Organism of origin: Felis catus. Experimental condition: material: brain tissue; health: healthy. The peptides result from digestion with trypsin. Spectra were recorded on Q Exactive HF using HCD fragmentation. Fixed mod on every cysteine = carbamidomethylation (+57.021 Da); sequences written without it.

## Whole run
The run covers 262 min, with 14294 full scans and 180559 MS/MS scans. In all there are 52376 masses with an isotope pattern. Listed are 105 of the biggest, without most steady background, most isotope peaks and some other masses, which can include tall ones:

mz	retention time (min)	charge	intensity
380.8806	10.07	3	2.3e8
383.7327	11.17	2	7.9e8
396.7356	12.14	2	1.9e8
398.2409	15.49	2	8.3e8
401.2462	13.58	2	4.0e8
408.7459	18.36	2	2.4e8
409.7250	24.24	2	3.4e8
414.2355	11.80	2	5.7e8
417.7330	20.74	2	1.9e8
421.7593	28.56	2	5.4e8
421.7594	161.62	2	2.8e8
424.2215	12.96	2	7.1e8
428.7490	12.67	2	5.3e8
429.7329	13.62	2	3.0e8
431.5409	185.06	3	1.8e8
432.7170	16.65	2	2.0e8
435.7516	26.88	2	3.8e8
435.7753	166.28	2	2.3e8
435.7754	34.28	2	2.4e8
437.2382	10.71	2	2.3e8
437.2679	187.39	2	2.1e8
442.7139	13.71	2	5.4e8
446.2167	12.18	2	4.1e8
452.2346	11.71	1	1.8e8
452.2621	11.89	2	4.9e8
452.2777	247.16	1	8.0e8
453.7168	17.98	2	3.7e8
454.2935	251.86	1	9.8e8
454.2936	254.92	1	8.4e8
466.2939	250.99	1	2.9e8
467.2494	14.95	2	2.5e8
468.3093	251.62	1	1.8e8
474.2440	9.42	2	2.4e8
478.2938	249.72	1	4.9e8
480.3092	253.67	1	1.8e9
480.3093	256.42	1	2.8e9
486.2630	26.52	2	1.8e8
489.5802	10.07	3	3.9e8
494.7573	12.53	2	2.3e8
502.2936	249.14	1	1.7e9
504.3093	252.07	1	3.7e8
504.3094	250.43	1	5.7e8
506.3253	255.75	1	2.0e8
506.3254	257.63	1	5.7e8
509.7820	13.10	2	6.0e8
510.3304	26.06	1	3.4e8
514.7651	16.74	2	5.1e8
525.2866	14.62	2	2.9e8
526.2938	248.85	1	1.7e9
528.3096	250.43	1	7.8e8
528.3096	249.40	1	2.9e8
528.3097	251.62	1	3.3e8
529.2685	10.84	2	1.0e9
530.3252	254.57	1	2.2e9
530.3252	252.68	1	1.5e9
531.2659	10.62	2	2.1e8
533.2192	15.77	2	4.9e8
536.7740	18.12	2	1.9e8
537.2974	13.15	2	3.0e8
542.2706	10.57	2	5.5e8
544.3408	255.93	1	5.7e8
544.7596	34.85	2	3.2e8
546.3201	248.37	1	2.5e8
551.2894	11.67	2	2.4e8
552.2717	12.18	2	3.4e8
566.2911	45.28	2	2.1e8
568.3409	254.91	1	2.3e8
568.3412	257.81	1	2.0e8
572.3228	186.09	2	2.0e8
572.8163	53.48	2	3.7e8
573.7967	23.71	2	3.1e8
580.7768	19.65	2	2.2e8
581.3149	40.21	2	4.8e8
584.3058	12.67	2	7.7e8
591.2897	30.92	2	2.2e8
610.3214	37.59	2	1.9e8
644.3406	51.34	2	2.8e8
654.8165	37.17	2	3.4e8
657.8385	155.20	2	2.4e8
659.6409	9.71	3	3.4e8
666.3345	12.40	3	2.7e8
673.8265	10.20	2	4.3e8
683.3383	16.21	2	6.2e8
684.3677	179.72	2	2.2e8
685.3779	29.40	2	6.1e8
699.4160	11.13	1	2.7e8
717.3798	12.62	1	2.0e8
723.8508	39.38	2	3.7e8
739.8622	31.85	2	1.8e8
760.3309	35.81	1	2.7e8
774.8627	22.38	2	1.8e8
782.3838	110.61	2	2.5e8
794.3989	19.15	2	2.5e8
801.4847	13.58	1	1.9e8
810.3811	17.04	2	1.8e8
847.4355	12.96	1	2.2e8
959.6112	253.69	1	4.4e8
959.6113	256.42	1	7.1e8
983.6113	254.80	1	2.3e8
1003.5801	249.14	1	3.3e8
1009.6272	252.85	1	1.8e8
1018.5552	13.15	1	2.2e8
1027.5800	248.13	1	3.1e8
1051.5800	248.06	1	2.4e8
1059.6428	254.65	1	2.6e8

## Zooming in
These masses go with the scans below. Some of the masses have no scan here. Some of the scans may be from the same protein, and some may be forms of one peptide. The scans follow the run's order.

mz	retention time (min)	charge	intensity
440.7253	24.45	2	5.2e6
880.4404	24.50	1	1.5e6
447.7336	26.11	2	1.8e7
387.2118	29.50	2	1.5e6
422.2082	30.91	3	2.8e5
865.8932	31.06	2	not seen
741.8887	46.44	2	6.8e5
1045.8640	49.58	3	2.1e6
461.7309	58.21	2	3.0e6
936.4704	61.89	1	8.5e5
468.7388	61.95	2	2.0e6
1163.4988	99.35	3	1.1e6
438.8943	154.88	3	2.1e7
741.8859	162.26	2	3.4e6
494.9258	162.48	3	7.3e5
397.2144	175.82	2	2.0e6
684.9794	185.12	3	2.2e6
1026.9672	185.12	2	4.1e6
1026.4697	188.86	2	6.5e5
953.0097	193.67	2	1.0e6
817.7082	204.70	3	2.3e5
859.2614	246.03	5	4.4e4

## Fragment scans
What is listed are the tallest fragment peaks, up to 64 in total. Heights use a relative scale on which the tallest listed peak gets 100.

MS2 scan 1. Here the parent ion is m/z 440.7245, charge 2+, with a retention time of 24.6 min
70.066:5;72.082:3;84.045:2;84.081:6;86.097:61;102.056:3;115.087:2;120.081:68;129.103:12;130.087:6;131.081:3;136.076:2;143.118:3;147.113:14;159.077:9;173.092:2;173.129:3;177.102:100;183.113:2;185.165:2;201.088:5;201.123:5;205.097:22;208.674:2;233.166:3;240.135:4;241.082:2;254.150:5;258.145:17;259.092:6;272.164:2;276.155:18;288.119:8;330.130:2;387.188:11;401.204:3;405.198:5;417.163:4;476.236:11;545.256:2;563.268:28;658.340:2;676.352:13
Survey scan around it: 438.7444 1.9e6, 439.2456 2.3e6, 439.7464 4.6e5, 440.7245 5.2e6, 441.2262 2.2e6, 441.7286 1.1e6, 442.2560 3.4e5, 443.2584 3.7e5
Likeliest peptide: GFLSAEEK (0.99)
From: a variant or close relative of Hemoglobin subunit beta-A/B (HBB, P07412)
What each peak is: 84.05 = immonium E-H2O, 84.08 = immonium K-NH3, 86.10 = immonium L/I, 102.06 = immonium E, 120.08 = immonium F, 129.10 = y1-H2O, 130.09 = y1-NH3, 131.08 = internal SA-CO, 147.11 = y1, 159.08 = internal SA, 173.09 = internal AE-CO, 173.13 = internal LS-CO, 177.10 = a2, 183.11 = internal LS-H2O, 201.09 = internal AE, 201.12 = internal LS, 205.10 = b2, 241.08 = internal EE-H2O, 258.15 = y2-H2O, 259.09 = internal EE, 276.16 = y2, 288.12 = internal SAE, 330.13 = internal AEE, 387.19 = y3-H2O, 401.20 = internal LSAE, 405.20 = y3, 417.16 = internal SAEE, 476.24 = y4, 545.26 = y5-H2O, 563.27 = y5, 658.34 = y6-H2O, 676.35 = y6

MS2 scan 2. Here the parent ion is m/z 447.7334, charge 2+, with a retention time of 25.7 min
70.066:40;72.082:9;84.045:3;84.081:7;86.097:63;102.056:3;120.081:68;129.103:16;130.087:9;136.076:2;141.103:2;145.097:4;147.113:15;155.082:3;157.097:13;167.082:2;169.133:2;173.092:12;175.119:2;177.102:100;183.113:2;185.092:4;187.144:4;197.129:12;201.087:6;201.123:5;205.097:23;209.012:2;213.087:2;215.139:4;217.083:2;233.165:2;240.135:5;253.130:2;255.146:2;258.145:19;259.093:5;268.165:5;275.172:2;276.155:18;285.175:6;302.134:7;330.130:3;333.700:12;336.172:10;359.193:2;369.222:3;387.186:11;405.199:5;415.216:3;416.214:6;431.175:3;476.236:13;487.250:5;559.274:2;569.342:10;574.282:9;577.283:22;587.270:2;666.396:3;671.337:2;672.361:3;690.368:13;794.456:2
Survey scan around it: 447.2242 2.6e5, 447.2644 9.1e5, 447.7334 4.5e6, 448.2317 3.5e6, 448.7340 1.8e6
Likeliest peptide: GFLTAEEK (0.99)
From: Hemoglobin subunit beta-A/B (HBB, P07412) (or a close relative)
What each peak is: 84.05 = immonium E-H2O, 84.08 = immonium K-NH3, 86.10 = immonium L/I, 102.06 = immonium E, 120.08 = immonium F, 129.10 = y1-H2O, 130.09 = y1-NH3, 145.10 = internal TA-CO, 147.11 = y1, 155.08 = internal TA-H2O, 173.09 = internal TA, 177.10 = a2, 187.14 = internal LT-CO, 197.13 = internal LT-H2O, 201.09 = internal AE, 205.10 = b2, 215.14 = internal LT, 258.15 = y2-H2O, 259.09 = internal EE, 276.16 = y2, 302.13 = internal TAE, 330.13 = internal AEE, 387.19 = y3-H2O, 405.20 = y3, 415.22 = internal LTAE, 431.18 = internal TAEE, 476.24 = y4, 559.27 = y5-H2O, 577.28 = y5, 672.36 = y6-H2O, 690.37 = y6

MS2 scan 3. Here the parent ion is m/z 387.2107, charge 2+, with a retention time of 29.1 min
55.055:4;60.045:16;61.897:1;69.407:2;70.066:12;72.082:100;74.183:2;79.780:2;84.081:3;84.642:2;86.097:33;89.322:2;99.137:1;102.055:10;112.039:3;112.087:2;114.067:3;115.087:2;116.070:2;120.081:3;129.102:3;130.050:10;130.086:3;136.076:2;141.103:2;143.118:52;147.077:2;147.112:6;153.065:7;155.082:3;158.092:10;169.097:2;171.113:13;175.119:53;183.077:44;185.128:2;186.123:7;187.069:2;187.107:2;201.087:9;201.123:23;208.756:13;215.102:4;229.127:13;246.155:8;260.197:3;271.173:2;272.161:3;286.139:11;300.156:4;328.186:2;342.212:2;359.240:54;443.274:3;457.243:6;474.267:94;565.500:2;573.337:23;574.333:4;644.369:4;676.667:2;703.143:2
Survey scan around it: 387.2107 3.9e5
Likeliest peptide: (ac)-SAVDLAR (0.99)
From: Peroxiredoxin like 2B (PRXL2B, A0ABI7ZA04)
What each peak is: 60.05 = immonium S, 72.08 = immonium V, 86.10 = immonium L/I, 102.06 = a1, 112.09 = immonium R-NH3, 130.05 = b1, 143.12 = internal AV-CO, 158.09 = y1-NH3, 171.11 = internal AV, 175.12 = y1, 183.08 = b2-H2O, 185.13 = internal LA, 187.11 = internal VD-CO, 201.09 = b2, 215.10 = internal VD, 229.13 = y2-NH3, 246.16 = y2, 272.16 = a3, 286.14 = internal AVD, 300.16 = b3, 328.19 = internal VDL, 342.21 = y3-NH3, 359.24 = y3, 457.24 = y4-NH3, 474.27 = y4, 573.34 = y5, 644.37 = y6

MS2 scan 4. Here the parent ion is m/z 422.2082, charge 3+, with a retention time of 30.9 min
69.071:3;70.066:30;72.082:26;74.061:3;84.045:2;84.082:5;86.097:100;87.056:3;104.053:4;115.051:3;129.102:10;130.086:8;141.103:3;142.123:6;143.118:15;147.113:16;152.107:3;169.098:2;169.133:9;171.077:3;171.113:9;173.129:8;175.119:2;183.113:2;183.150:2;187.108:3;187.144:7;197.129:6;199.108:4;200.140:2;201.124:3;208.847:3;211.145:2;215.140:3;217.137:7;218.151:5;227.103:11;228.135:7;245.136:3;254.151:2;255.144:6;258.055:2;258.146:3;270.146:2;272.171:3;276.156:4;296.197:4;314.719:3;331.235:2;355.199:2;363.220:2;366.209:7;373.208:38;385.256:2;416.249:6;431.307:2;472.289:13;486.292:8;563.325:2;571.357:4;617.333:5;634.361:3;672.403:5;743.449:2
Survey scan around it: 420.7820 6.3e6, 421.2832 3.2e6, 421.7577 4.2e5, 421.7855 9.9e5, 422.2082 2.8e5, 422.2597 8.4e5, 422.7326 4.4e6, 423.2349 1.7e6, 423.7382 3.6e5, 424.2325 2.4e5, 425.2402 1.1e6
Likeliest peptide: unknown

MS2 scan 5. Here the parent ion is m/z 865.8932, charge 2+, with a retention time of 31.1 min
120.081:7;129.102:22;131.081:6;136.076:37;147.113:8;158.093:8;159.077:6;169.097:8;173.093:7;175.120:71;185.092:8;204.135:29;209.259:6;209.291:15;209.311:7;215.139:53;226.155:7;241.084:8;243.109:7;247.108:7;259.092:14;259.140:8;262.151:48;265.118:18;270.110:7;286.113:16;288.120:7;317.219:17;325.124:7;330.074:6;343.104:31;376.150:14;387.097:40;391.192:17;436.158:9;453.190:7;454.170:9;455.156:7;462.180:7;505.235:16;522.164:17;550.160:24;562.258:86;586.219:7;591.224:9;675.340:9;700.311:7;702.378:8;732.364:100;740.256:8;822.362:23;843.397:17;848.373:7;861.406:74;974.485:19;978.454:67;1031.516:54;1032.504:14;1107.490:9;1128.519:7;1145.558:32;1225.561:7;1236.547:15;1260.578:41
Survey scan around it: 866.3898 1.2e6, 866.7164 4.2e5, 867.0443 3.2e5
Likeliest peptide: GGGGGGQDNGLEGLGNESR (0.99)
From: U1 small nuclear ribonucleoprotein 70 kDa (SNRNP70, A0ABI7YGJ2)
What each peak is: 158.09 = y1-NH3, 175.12 = y1, 243.11 = internal GGQ, 262.15 = y2, 286.11 = b5, 325.12 = b6-H2O, 391.19 = y3, 453.19 = b7-H2O, 454.17 = b7-NH3, 505.24 = y4, 562.26 = y5, 586.22 = b8, 675.34 = y6, 732.36 = y7, 740.26 = b10-NH3, 843.40 = y8-H2O, 861.41 = y8, 974.49 = y9, 1031.52 = y10, 1128.52 = y11-NH3, 1145.56 = y11, 1260.58 = y12

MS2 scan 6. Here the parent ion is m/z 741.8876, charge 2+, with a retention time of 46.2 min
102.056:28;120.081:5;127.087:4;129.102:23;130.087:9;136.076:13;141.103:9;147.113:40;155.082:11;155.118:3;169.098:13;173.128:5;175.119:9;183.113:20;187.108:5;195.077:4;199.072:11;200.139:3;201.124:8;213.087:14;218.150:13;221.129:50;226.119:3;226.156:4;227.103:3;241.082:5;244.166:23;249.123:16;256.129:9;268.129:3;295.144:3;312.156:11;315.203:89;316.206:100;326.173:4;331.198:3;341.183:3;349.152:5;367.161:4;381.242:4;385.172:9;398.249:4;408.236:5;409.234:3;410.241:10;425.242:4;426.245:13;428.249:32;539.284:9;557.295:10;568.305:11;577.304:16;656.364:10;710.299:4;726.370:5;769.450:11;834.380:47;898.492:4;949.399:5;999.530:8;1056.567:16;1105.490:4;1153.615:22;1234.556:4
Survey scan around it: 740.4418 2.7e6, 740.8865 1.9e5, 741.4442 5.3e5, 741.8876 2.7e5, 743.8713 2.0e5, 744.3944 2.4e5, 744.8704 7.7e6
Likeliest peptide: LSEPGTELVEPSPK (0.99)
From: PDZ domain containing 8 (BAX, A0ABI7X0Y3)
What each peak is: 102.06 = immonium E, 129.10 = y1-H2O, 130.09 = y1-NH3, 147.11 = y1, 173.13 = a2, 183.11 = b2-H2O, 201.12 = b2, 226.16 = y2-H2O, 244.17 = y2, 256.13 = internal PGT, 312.16 = b3-H2O, 326.17 = internal VEP, 331.20 = y3, 385.17 = internal EPGT, 410.24 = y4-H2O, 428.25 = y4, 539.28 = y5-H2O, 557.30 = y5, 568.31 = y11-H2O(2+), 656.36 = y6, 769.45 = y7, 898.49 = y8, 999.53 = y9, 1056.57 = y10, 1153.62 = y11

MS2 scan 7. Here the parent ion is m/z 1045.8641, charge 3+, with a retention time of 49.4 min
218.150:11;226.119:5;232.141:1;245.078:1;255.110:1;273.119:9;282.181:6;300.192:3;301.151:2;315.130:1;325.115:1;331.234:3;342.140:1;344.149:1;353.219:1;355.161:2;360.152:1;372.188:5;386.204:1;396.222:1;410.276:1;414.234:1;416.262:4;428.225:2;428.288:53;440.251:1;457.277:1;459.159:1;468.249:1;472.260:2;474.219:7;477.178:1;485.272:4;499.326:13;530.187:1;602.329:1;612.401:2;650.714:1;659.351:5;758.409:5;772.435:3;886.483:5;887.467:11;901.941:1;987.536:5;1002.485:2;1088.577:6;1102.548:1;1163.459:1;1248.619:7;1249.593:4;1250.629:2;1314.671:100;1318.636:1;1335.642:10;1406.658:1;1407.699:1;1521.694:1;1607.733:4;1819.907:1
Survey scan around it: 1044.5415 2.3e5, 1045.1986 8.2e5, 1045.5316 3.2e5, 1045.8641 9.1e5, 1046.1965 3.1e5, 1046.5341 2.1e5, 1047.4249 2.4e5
Likeliest peptide: GFLSAEEKGM(ox)VNGLWGKVNVDEVGGEALGR selected as M+1 (0.65) / GFLSAEEKGM(ox)VN(deam)GLWGKVNVDEVGGEALGR (0.20) / anything else (0.15)
From: a variant or close relative of Hemoglobin subunit beta-A/B (HBB, P07412)
What each peak is (top candidate): 232.14 = y2, 315.13 = internal GGEA, 344.15 = internal VDE, 416.26 = y4, 602.33 = y6, 659.35 = y7, 758.41 = y8, 887.47 = y9, 901.94 = b17-H2O(2+), 1002.49 = y10, 1314.67 = y13, 1318.64 = b13-H2O

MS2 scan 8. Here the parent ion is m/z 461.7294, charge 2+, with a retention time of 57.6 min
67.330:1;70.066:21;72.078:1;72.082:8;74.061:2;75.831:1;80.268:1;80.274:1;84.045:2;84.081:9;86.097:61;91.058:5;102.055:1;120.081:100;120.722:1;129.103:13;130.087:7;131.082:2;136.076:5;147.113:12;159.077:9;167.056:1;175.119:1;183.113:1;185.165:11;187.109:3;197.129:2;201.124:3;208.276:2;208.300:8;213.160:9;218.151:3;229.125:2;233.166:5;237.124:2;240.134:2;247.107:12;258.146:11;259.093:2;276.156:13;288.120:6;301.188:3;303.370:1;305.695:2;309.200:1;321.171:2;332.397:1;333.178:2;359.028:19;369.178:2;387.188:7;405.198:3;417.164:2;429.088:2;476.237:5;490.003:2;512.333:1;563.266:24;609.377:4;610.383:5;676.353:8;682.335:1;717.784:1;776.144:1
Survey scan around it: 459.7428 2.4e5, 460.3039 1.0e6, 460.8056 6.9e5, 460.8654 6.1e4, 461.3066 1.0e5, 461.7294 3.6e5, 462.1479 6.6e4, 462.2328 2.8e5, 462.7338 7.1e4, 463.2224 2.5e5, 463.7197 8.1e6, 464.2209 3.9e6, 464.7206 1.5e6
Against scan 1, this peptide measures about 42.01 Da heavier. Recurring here: scan 1's y1, y2, y3, y4, y5 and y6. Shifted by that mass: that scan's b2 to 247.11.
Likeliest peptide: (ac)-GFLSAEEK (0.99)
From: a variant or close relative of Hemoglobin subunit beta-A/B (HBB, P07412)
What each peak is: 84.05 = immonium E-H2O, 84.08 = immonium K-NH3, 86.10 = immonium L/I, 102.06 = immonium E, 120.08 = immonium F, 129.10 = y1-H2O, 130.09 = y1-NH3, 131.08 = internal SA-CO, 147.11 = y1, 159.08 = internal SA, 183.11 = internal LS-H2O, 201.12 = internal LS, 247.11 = b2, 258.15 = y2-H2O, 259.09 = internal EE, 276.16 = y2, 288.12 = internal SAE, 387.19 = y3-H2O, 405.20 = y3, 417.16 = internal SAEE, 476.24 = y4, 563.27 = y5, 676.35 = y6

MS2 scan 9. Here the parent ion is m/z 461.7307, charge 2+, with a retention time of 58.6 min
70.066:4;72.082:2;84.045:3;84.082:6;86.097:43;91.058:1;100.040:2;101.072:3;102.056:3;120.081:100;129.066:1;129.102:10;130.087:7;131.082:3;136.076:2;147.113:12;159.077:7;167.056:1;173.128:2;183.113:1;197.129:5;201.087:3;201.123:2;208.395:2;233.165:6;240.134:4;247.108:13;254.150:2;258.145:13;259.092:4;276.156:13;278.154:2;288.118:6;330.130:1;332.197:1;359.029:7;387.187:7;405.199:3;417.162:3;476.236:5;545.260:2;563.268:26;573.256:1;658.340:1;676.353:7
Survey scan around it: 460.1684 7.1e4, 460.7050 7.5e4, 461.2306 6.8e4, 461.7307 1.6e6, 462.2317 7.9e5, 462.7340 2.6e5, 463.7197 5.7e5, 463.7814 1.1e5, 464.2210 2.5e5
Same precursor as scan 8. Shared peaks include that scan's b2, y1, y2, y3, y4, y5 and y6.
Likeliest peptide: (ac)-GFLSAEEK (0.99)
From: a variant or close relative of Hemoglobin subunit beta-A/B (HBB, P07412)
What each peak is: 84.05 = immonium E-H2O, 84.08 = immonium K-NH3, 86.10 = immonium L/I, 100.04 = b1, 102.06 = immonium E, 120.08 = immonium F, 129.10 = y1-H2O, 130.09 = y1-NH3, 131.08 = internal SA-CO, 147.11 = y1, 159.08 = internal SA, 173.13 = internal LS-CO, 183.11 = internal LS-H2O, 201.09 = internal AE, 201.12 = internal LS, 247.11 = b2, 258.15 = y2-H2O, 259.09 = internal EE, 276.16 = y2, 288.12 = internal SAE, 330.13 = internal AEE, 332.20 = a3, 387.19 = y3-H2O, 405.20 = y3, 417.16 = internal SAEE, 476.24 = y4, 545.26 = y5-H2O, 563.27 = y5, 658.34 = y6-H2O, 676.35 = y6

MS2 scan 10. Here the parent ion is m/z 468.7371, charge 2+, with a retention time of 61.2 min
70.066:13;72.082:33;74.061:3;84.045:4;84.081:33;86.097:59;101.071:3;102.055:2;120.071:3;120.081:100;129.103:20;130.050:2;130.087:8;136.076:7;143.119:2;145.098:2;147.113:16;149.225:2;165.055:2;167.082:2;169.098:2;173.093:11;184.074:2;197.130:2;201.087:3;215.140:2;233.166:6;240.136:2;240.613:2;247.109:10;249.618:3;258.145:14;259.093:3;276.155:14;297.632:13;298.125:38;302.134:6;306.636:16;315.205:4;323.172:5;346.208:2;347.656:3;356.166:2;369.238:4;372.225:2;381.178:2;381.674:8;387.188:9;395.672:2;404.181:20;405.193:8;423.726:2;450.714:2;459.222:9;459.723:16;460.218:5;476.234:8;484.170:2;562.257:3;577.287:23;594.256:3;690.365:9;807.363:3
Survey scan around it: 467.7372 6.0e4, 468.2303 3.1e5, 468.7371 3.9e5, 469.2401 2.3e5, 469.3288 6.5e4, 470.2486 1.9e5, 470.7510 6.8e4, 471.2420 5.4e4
Relative to scan 2, this peptide measures about 42.01 Da heavier. Recurring here: that scan's y1, y2, y3, y4, y5 and y6. Moved by the same mass: scan 2's b2 to 247.11.
Likeliest peptide: (ac)-GFLTAEEK (0.99)
From: Hemoglobin subunit beta-A/B (HBB, P07412) (or a close relative)
What each peak is: 74.06 = immonium T, 84.05 = immonium E-H2O, 84.08 = immonium K-NH3, 86.10 = immonium L/I, 102.06 = immonium E, 120.08 = immonium F, 129.10 = y1-H2O, 130.09 = y1-NH3, 145.10 = internal TA-CO, 147.11 = y1, 173.09 = internal TA, 197.13 = internal LT-H2O, 201.09 = internal AE, 215.14 = internal LT, 247.11 = b2, 258.15 = y2-H2O, 259.09 = internal EE, 276.16 = y2, 302.13 = internal TAE, 387.19 = y3-H2O, 405.19 = y3, 459.72 = precursor-H2O(2+), 460.22 = precursor-NH3(2+), 476.23 = y4, 577.29 = y5, 690.37 = y6

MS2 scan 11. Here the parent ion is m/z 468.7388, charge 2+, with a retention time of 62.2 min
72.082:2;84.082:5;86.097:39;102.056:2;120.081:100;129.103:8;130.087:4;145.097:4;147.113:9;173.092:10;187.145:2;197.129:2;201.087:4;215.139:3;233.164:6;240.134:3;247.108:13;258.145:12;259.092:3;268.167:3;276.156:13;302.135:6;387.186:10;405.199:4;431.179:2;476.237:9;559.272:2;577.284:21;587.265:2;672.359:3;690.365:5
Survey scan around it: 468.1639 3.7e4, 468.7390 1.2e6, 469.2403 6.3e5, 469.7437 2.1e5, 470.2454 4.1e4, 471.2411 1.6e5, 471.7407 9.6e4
Same precursor as scan 10. Shared peaks include scan 10's b2, y1, y2, y3, y4, y5 and y6.
Likeliest peptide: (ac)-GFLTAEEK (0.99)
From: Hemoglobin subunit beta-A/B (HBB, P07412) (or a close relative)
What each peak is: 84.08 = immonium K-NH3, 86.10 = immonium L/I, 102.06 = immonium E, 120.08 = immonium F, 129.10 = y1-H2O, 130.09 = y1-NH3, 145.10 = internal TA-CO, 147.11 = y1, 173.09 = internal TA, 187.15 = internal LT-CO, 197.13 = internal LT-H2O, 201.09 = internal AE, 215.14 = internal LT, 247.11 = b2, 258.15 = y2-H2O, 259.09 = internal EE, 276.16 = y2, 302.14 = internal TAE, 387.19 = y3-H2O, 405.20 = y3, 431.18 = internal TAEE, 476.24 = y4, 559.27 = y5-H2O, 577.28 = y5, 672.36 = y6-H2O, 690.37 = y6

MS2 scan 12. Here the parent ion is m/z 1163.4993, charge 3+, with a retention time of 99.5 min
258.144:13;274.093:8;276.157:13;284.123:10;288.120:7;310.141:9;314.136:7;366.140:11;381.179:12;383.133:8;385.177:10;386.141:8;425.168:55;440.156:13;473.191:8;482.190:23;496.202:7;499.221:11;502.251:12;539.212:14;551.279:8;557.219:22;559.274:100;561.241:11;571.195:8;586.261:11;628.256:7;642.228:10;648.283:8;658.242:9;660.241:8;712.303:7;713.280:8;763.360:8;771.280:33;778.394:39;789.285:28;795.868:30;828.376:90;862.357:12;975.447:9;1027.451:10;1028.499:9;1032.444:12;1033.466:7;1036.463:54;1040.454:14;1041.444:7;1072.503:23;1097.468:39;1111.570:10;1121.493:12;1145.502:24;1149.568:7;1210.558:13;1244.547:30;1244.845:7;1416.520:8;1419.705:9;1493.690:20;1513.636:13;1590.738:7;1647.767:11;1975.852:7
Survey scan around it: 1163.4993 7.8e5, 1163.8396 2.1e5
Likeliest peptide: GGGGGGDMAEPSEAGDAPPDDGPPGELGPDGPDGPEEK selected as M+1 (0.90)
From: U1 small nuclear ribonucleoprotein 70 kDa (SNRNP70, A0ABI7YGJ2)
What each peak is: 258.14 = y2-H2O, 276.16 = y2, 284.12 = internal DAP, 288.12 = internal SEA, 310.14 = internal PPD, 314.14 = internal EPS, 381.18 = internal DAPP, 425.17 = internal PPDD, 440.16 = b7-H2O, 482.19 = internal PPDDG, 496.20 = internal PDGPE, 502.25 = y4, 539.21 = internal PDGPDG, 557.22 = internal PSEAGD, 559.27 = y5, 571.20 = b8-H2O, 642.23 = b9-H2O, 660.24 = b9, 771.28 = b10-H2O, 789.29 = b10, 795.87 = y16(2+), 828.38 = y8, 1027.45 = y21-H2O(2+), 1036.46 = y21(2+), 1040.45 = y10, 1097.47 = y11, 1210.56 = y12, 1416.52 = b17, 1493.69 = y15, 1590.74 = y16, 1647.77 = y17

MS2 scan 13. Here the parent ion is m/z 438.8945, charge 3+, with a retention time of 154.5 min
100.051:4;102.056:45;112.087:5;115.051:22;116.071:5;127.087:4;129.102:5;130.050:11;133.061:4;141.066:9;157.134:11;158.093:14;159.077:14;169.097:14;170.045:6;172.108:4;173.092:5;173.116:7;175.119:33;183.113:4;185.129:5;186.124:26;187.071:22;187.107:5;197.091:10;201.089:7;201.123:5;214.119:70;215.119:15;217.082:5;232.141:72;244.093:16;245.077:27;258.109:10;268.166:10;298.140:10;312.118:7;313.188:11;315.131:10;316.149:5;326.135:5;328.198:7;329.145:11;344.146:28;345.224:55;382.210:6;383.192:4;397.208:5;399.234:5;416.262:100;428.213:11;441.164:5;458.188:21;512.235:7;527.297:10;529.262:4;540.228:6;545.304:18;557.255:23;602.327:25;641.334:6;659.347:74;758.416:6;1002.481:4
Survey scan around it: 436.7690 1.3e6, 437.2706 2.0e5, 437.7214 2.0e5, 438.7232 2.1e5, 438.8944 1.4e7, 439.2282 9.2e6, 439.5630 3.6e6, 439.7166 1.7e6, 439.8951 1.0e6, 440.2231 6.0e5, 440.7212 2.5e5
Likeliest peptide: VNVDEVGGEALGR (0.99)
From: Hemoglobin subunit beta-A/B (HBB, P07412) (or a close relative)
What each peak is: 102.06 = immonium E, 112.09 = immonium R-NH3, 115.05 = internal GG, 157.13 = internal AL-CO, 158.09 = y1-NH3, 159.08 = internal GE-CO, 173.09 = internal EA-CO, 173.12 = y3(2+), 175.12 = y1, 185.13 = internal AL, 186.12 = a2, 187.07 = internal GE, 197.09 = b2-NH3, 201.09 = internal EA, 214.12 = b2, 217.08 = internal DE-CO, 232.14 = y2, 244.09 = internal GGE, 245.08 = internal DE, 258.11 = internal GEA, 313.19 = b3, 315.13 = internal GGEA, 326.14 = internal VDE-H2O, 328.20 = y3-NH3, 329.15 = internal NVD, 344.15 = internal VDE, 345.22 = y3, 399.23 = y4-NH3, 416.26 = y4, 428.21 = b4, 458.19 = internal NVDE, 527.30 = y5-H2O, 529.26 = a5, 540.23 = b5-NH3, 545.30 = y5, 557.26 = b5, 602.33 = y6, 641.33 = y7-H2O, 659.35 = y7, 758.42 = y8, 1002.48 = y10

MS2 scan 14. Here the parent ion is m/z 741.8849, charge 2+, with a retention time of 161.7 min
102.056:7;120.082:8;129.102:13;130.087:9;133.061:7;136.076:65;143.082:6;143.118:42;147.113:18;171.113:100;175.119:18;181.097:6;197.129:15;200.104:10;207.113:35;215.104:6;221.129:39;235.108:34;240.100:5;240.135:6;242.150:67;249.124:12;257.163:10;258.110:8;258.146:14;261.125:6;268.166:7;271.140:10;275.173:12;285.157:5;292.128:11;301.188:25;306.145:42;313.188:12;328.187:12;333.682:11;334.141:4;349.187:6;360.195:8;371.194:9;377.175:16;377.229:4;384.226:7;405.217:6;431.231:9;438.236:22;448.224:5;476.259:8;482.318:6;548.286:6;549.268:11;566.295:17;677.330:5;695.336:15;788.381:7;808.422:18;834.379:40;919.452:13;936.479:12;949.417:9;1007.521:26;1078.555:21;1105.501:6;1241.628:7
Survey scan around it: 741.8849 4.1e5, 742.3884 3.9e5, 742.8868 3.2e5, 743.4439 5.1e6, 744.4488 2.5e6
Likeliest peptide: VAAYAAQLEQYQK (0.99)
From: NSF attachment protein beta (NAPB, A0ABI7VX53)
What each peak is: 102.06 = immonium E, 129.10 = y1-H2O, 130.09 = y1-NH3, 136.08 = immonium Y, 143.08 = internal AA, 143.12 = a2, 147.11 = y1, 171.11 = b2, 200.10 = internal AQ, 207.11 = internal AY-CO, 235.11 = internal AY, 240.10 = internal EQ-H2O, 242.15 = b3, 257.16 = y2-H2O, 258.11 = internal EQ, 258.15 = y2-NH3, 271.14 = internal AAQ, 275.17 = y2, 292.13 = internal QY, 306.15 = internal AAY, 313.19 = internal AQL, 371.19 = internal QLE, 384.23 = internal AAQL, 405.22 = b4, 438.24 = y3, 548.29 = y4-H2O, 549.27 = y4-NH3, 566.30 = y4, 677.33 = y5-H2O, 695.34 = y5, 808.42 = y6, 919.45 = y7-NH3, 936.48 = y7, 1007.52 = y8, 1078.56 = y9, 1241.63 = y10

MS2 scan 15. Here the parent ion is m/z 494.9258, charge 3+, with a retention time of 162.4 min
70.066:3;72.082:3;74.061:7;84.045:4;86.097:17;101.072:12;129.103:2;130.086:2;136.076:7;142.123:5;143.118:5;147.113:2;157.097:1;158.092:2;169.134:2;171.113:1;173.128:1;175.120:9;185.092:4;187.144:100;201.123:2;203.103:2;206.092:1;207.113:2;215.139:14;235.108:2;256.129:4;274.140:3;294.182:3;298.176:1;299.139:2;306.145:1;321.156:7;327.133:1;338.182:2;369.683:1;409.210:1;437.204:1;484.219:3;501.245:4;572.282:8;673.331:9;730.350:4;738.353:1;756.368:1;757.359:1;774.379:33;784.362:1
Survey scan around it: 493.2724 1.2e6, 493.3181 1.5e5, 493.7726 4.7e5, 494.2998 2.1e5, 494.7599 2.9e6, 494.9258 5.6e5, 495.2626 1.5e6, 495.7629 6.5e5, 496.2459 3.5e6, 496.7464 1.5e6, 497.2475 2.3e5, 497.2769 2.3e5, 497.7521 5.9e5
Likeliest peptide: VAAYAAQLEQYQK (0.45) / TVHYEGGAVSVHAR (0.05) / anything else (0.50)
From: NSF attachment protein beta (NAPB, A0ABI7VX53), if the peptide is right
What each peak is (top candidate): 72.08 = immonium V, 74.06 = y1(2+), 84.05 = immonium E-H2O, 86.10 = immonium L/I, 101.07 = immonium Q, 129.10 = y1-H2O, 130.09 = y1-NH3, 136.08 = immonium Y, 143.12 = a2, 147.11 = y1, 171.11 = b2

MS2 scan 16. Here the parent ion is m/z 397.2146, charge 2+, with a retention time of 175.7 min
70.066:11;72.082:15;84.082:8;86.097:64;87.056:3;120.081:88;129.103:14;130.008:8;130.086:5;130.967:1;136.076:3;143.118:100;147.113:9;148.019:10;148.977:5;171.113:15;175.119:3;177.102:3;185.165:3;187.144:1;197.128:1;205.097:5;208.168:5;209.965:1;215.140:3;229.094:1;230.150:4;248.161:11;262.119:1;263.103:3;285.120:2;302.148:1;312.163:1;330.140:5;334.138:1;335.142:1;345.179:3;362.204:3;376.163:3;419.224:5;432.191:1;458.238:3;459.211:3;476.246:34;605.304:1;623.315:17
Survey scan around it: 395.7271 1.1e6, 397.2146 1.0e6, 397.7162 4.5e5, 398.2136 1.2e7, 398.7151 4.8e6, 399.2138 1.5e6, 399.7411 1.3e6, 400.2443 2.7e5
Likeliest peptide: GLFGGNTK (0.99)
From: NSF attachment protein beta (NAPB, A0ABI7VX53)
What each peak is: 84.08 = immonium K-NH3, 86.10 = immonium L/I, 87.06 = immonium N, 120.08 = immonium F, 129.10 = y1-H2O, 130.09 = y1-NH3, 143.12 = a2, 147.11 = y1, 171.11 = b2, 177.10 = internal FG-CO, 205.10 = internal FG, 229.09 = internal GGN, 230.15 = y2-H2O, 248.16 = y2, 262.12 = internal FGG, 312.16 = y6(2+), 330.14 = internal GGNT, 345.18 = y3-NH3, 362.20 = y3, 376.16 = internal FGGN, 419.22 = y4, 458.24 = y5-H2O, 476.25 = y5, 605.30 = y6-H2O, 623.32 = y6

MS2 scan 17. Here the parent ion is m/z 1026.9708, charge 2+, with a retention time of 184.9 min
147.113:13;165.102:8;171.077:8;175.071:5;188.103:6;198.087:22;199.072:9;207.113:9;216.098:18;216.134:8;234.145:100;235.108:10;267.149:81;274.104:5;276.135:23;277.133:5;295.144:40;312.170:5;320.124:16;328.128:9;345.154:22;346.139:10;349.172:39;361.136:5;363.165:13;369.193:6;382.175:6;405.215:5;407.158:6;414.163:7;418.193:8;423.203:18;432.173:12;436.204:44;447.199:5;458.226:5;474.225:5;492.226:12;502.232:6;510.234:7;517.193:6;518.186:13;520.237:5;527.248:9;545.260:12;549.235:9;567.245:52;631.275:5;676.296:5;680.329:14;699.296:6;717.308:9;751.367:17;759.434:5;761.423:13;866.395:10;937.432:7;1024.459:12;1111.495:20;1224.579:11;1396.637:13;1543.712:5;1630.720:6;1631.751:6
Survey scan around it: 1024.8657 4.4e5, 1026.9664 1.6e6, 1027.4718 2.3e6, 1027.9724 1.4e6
Likeliest peptide: FFQSFGDLSSADAIMSN(deam)SK (0.99)
From: a variant or close relative of Hemoglobin subunit beta-A/B (HBB, P07412)
What each peak is: 147.11 = y1, 175.07 = internal SS, 188.10 = internal QS-CO, 198.09 = internal QS-H2O, 207.11 = internal SF-CO, 216.10 = internal QS, 216.13 = y2-H2O, 234.15 = y2, 235.11 = internal SF, 267.15 = a2, 274.10 = internal SAD, 276.14 = internal FQ, 277.13 = b2-H2O, 295.14 = b2, 320.12 = internal FGD, 345.15 = internal FQS-H2O, 349.17 = y3, 361.14 = internal SSAD, 363.17 = internal FQS, 407.16 = internal SFGD, 418.19 = y4-H2O, 423.20 = b3, 436.20 = y4, 492.23 = b4-H2O, 510.23 = b4, 549.24 = y5-H2O, 567.25 = y5, 680.33 = y6, 751.37 = y7, 866.40 = y8, 937.43 = y9, 1024.46 = y10, 1111.50 = y11, 1224.58 = y12, 1396.64 = y14, 1630.72 = y16

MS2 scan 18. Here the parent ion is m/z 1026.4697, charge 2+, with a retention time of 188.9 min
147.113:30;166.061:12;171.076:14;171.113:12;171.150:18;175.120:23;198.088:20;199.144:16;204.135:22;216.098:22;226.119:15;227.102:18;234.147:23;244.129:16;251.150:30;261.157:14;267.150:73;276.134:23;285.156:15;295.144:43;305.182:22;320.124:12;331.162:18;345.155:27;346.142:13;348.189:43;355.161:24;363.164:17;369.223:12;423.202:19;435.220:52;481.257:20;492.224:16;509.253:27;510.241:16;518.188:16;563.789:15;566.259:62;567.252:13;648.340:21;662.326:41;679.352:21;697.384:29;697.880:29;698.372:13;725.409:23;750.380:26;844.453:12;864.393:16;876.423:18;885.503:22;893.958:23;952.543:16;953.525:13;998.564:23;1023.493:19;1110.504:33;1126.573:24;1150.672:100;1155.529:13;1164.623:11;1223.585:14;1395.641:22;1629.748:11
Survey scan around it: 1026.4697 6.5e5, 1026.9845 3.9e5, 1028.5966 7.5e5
Against scan 17, this peptide measures about 1.00 Da lighter. Recurring here: scan 17's b2, b3, b4, y1 and y2. Shifted by that mass: that scan's y7 to 750.38, y11 to 1110.50, y12 to 1223.59, y14 to 1395.64, y16 to 1629.75.
Likeliest peptide: FFQSFGDLSSADAIMSNSK (0.99)
From: a variant or close relative of Hemoglobin subunit beta-A/B (HBB, P07412)
What each peak is: 147.11 = y1, 234.15 = y2, 267.15 = a2, 295.14 = b2, 320.12 = internal FGD, 331.16 = y3-NH3, 345.16 = internal FQS-H2O, 348.19 = y3, 363.16 = internal FQS, 423.20 = b3, 435.22 = y4, 492.22 = b4-H2O, 510.24 = b4, 566.26 = y5, 662.33 = y6-NH3, 679.35 = y6, 750.38 = y7, 1023.49 = y10, 1110.50 = y11, 1223.59 = y12, 1395.64 = y14, 1629.75 = y16

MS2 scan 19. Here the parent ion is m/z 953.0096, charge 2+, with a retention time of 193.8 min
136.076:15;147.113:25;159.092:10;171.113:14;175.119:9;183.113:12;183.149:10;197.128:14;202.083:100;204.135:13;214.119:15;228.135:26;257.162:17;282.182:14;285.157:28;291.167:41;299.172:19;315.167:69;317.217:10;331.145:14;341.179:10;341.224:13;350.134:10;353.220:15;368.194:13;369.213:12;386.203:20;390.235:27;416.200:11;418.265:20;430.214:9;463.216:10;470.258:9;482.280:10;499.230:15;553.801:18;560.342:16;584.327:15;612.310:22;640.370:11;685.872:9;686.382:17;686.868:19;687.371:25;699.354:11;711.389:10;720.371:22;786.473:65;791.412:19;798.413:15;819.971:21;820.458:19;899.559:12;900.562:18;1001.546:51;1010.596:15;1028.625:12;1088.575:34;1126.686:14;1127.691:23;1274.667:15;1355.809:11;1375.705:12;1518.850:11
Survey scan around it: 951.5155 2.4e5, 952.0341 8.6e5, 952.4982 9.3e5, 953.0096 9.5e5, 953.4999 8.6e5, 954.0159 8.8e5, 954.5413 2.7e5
Likeliest peptide: none found
Some peaks fit a peptide that may have been co-isolated: IGVGAMTWSPLACGIVSGK/2 at m/z 952.52, with 147.11 = y1, 171.11 = b2, 204.14 = y2, 291.17 = y3, 390.24 = y4, 560.34 = y6, 720.37 = y7, 791.41 = y8, 1001.55 = y10, 1088.58 = y11, 1375.71 = y13

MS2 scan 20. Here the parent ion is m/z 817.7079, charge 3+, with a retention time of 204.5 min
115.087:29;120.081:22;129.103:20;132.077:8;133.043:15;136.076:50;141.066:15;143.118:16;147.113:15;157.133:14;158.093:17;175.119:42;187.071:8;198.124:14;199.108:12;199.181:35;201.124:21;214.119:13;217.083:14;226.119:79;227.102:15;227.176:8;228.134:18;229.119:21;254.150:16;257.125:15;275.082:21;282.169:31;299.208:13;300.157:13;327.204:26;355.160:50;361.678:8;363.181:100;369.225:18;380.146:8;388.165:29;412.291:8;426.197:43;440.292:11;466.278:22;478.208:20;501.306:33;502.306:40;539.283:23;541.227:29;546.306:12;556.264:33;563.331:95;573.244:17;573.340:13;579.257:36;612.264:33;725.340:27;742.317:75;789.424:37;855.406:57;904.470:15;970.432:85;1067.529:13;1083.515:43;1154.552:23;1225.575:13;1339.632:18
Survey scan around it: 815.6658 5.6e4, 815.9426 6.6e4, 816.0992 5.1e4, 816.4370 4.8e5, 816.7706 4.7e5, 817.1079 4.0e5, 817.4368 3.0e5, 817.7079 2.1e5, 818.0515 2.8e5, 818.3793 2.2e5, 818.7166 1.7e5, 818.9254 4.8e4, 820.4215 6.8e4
Likeliest peptide: ADPQEAINCLNAAIDIYTDMGR (0.99)
From: NSF attachment protein beta (NAPB, A0ABI7VX53)
What each peak is: 133.04 = immonium C(cam), 136.08 = immonium Y, 158.09 = y1-NH3, 175.12 = y1, 187.07 = b2, 257.13 = internal NAA, 300.16 = internal AID, 355.16 = internal PQE, 363.18 = y3, 380.15 = internal YTD, 388.17 = internal INC, 426.20 = internal PQEA, 478.21 = y4, 539.28 = internal PQEAI, 541.23 = b5, 579.26 = y5, 612.26 = b6, 725.34 = b7, 742.32 = y6, 855.41 = y7, 970.43 = y8, 1083.52 = y9, 1154.55 = y10, 1339.63 = y12

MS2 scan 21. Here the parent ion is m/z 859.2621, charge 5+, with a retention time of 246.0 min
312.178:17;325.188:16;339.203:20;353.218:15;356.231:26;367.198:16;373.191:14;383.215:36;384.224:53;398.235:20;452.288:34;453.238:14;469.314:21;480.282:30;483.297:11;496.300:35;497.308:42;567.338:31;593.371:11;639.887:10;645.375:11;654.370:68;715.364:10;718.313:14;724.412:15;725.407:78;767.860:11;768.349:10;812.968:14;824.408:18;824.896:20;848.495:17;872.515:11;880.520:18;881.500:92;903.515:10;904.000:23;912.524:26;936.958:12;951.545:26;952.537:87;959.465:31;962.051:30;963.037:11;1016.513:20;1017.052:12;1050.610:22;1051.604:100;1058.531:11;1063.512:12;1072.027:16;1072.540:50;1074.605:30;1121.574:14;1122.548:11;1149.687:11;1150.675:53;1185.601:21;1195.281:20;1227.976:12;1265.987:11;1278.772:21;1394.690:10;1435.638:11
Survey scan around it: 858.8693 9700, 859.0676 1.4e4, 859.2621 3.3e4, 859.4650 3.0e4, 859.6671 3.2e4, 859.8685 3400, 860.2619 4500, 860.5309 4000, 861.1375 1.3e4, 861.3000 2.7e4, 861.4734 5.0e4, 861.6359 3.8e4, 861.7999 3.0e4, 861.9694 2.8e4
Likeliest peptide: LLGNVLVCVLAHHFGHDFNPQVQAAFQKVVAGVAN(deam)ALAHK selected as M+1 (0.90)
From: Hemoglobin subunit beta-A/B (HBB, P07412) (or a close relative)
What each peak is: 325.19 = internal PQV, 356.23 = internal QKV, 373.19 = internal LVC, 384.22 = y12(3+), 398.24 = b4, 469.31 = a5, 480.28 = b5-NH3, 497.31 = b5, 593.37 = b6-NH3, 639.89 = y13(2+), 645.38 = b12(2+), 654.37 = y6, 715.36 = b19(3+), 725.41 = y7, 812.97 = y16(2+), 848.50 = y17(2+), 881.50 = y9, 904.00 = y18-NH3(2+), 912.52 = y18(2+), 951.55 = b9-NH3, 952.54 = y10, 962.05 = y19(2+), 1051.60 = y11, 1072.54 = b19(2+), 1074.61 = y21(2+), 1150.68 = y12, 1227.98 = y34(3+), 1278.77 = y13

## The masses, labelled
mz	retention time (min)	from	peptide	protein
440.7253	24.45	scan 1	GFLSAEEK	a variant or close relative of HBB
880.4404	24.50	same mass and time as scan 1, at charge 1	GFLSAEEK	a variant or close relative of HBB
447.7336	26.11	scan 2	GFLTAEEK	HBB (or a close relative)
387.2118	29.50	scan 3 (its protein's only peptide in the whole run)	(ac)-SAVDLAR	PRXL2B (rests on one peptide)
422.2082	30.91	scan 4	unassigned	-
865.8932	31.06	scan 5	GGGGGGQDNGLEGLGNESR	SNRNP70
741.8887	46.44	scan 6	LSEPGTELVEPSPK	BAX
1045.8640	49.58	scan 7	GFLSAEEKGM(ox)VNGLWGKVNVDEVGGEALGR selected as M+1 (uncertain)	a variant or close relative of HBB
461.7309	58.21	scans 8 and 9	(ac)-GFLSAEEK	a variant or close relative of HBB
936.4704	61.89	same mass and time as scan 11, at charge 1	(ac)-GFLTAEEK	HBB (or a close relative)
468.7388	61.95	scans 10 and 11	(ac)-GFLTAEEK	HBB (or a close relative)
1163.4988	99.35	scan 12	GGGGGGDMAEPSEAGDAPPDDGPPGELGPDGPDGPEEK selected as M+1	SNRNP70
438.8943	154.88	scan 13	VNVDEVGGEALGR	HBB (or a close relative)
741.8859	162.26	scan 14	VAAYAAQLEQYQK	NAPB
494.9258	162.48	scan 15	VAAYAAQLEQYQK (only a guess)	NAPB, if the peptide is right
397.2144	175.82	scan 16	GLFGGNTK	NAPB
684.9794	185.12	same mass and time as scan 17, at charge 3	FFQSFGDLSSADAIMSN(deam)SK	a variant or close relative of HBB
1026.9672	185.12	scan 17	FFQSFGDLSSADAIMSN(deam)SK	a variant or close relative of HBB
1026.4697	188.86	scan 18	FFQSFGDLSSADAIMSNSK	a variant or close relative of HBB
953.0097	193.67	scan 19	unassigned	-
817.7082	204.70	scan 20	ADPQEAINCLNAAIDIYTDMGR	NAPB
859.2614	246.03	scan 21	LLGNVLVCVLAHHFGHDFNPQVQAAFQKVVAGVAN(deam)ALAHK selected as M+1	HBB (or a close relative)

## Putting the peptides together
- Scans 1, 2, 7, 8, 9, 10, 11, 13, 17, 18 and 21: 6 peptides of Hemoglobin subunit beta-A/B (HBB, P07412) or of its close relatives.
- Scans 5 and 12: 2 peptides of U1 small nuclear ribonucleoprotein 70 kDa (SNRNP70, A0ABI7YGJ2). These scans cover residues 311-348 and 394-412 of its 438 residues.
- Scans 14, 16 and 20: 3 peptides of NSF attachment protein beta (NAPB, A0ABI7VX53). These scans cover residues 30-37, 95-116 and 168-180 of its 281 residues. Scan 15 may belong here too.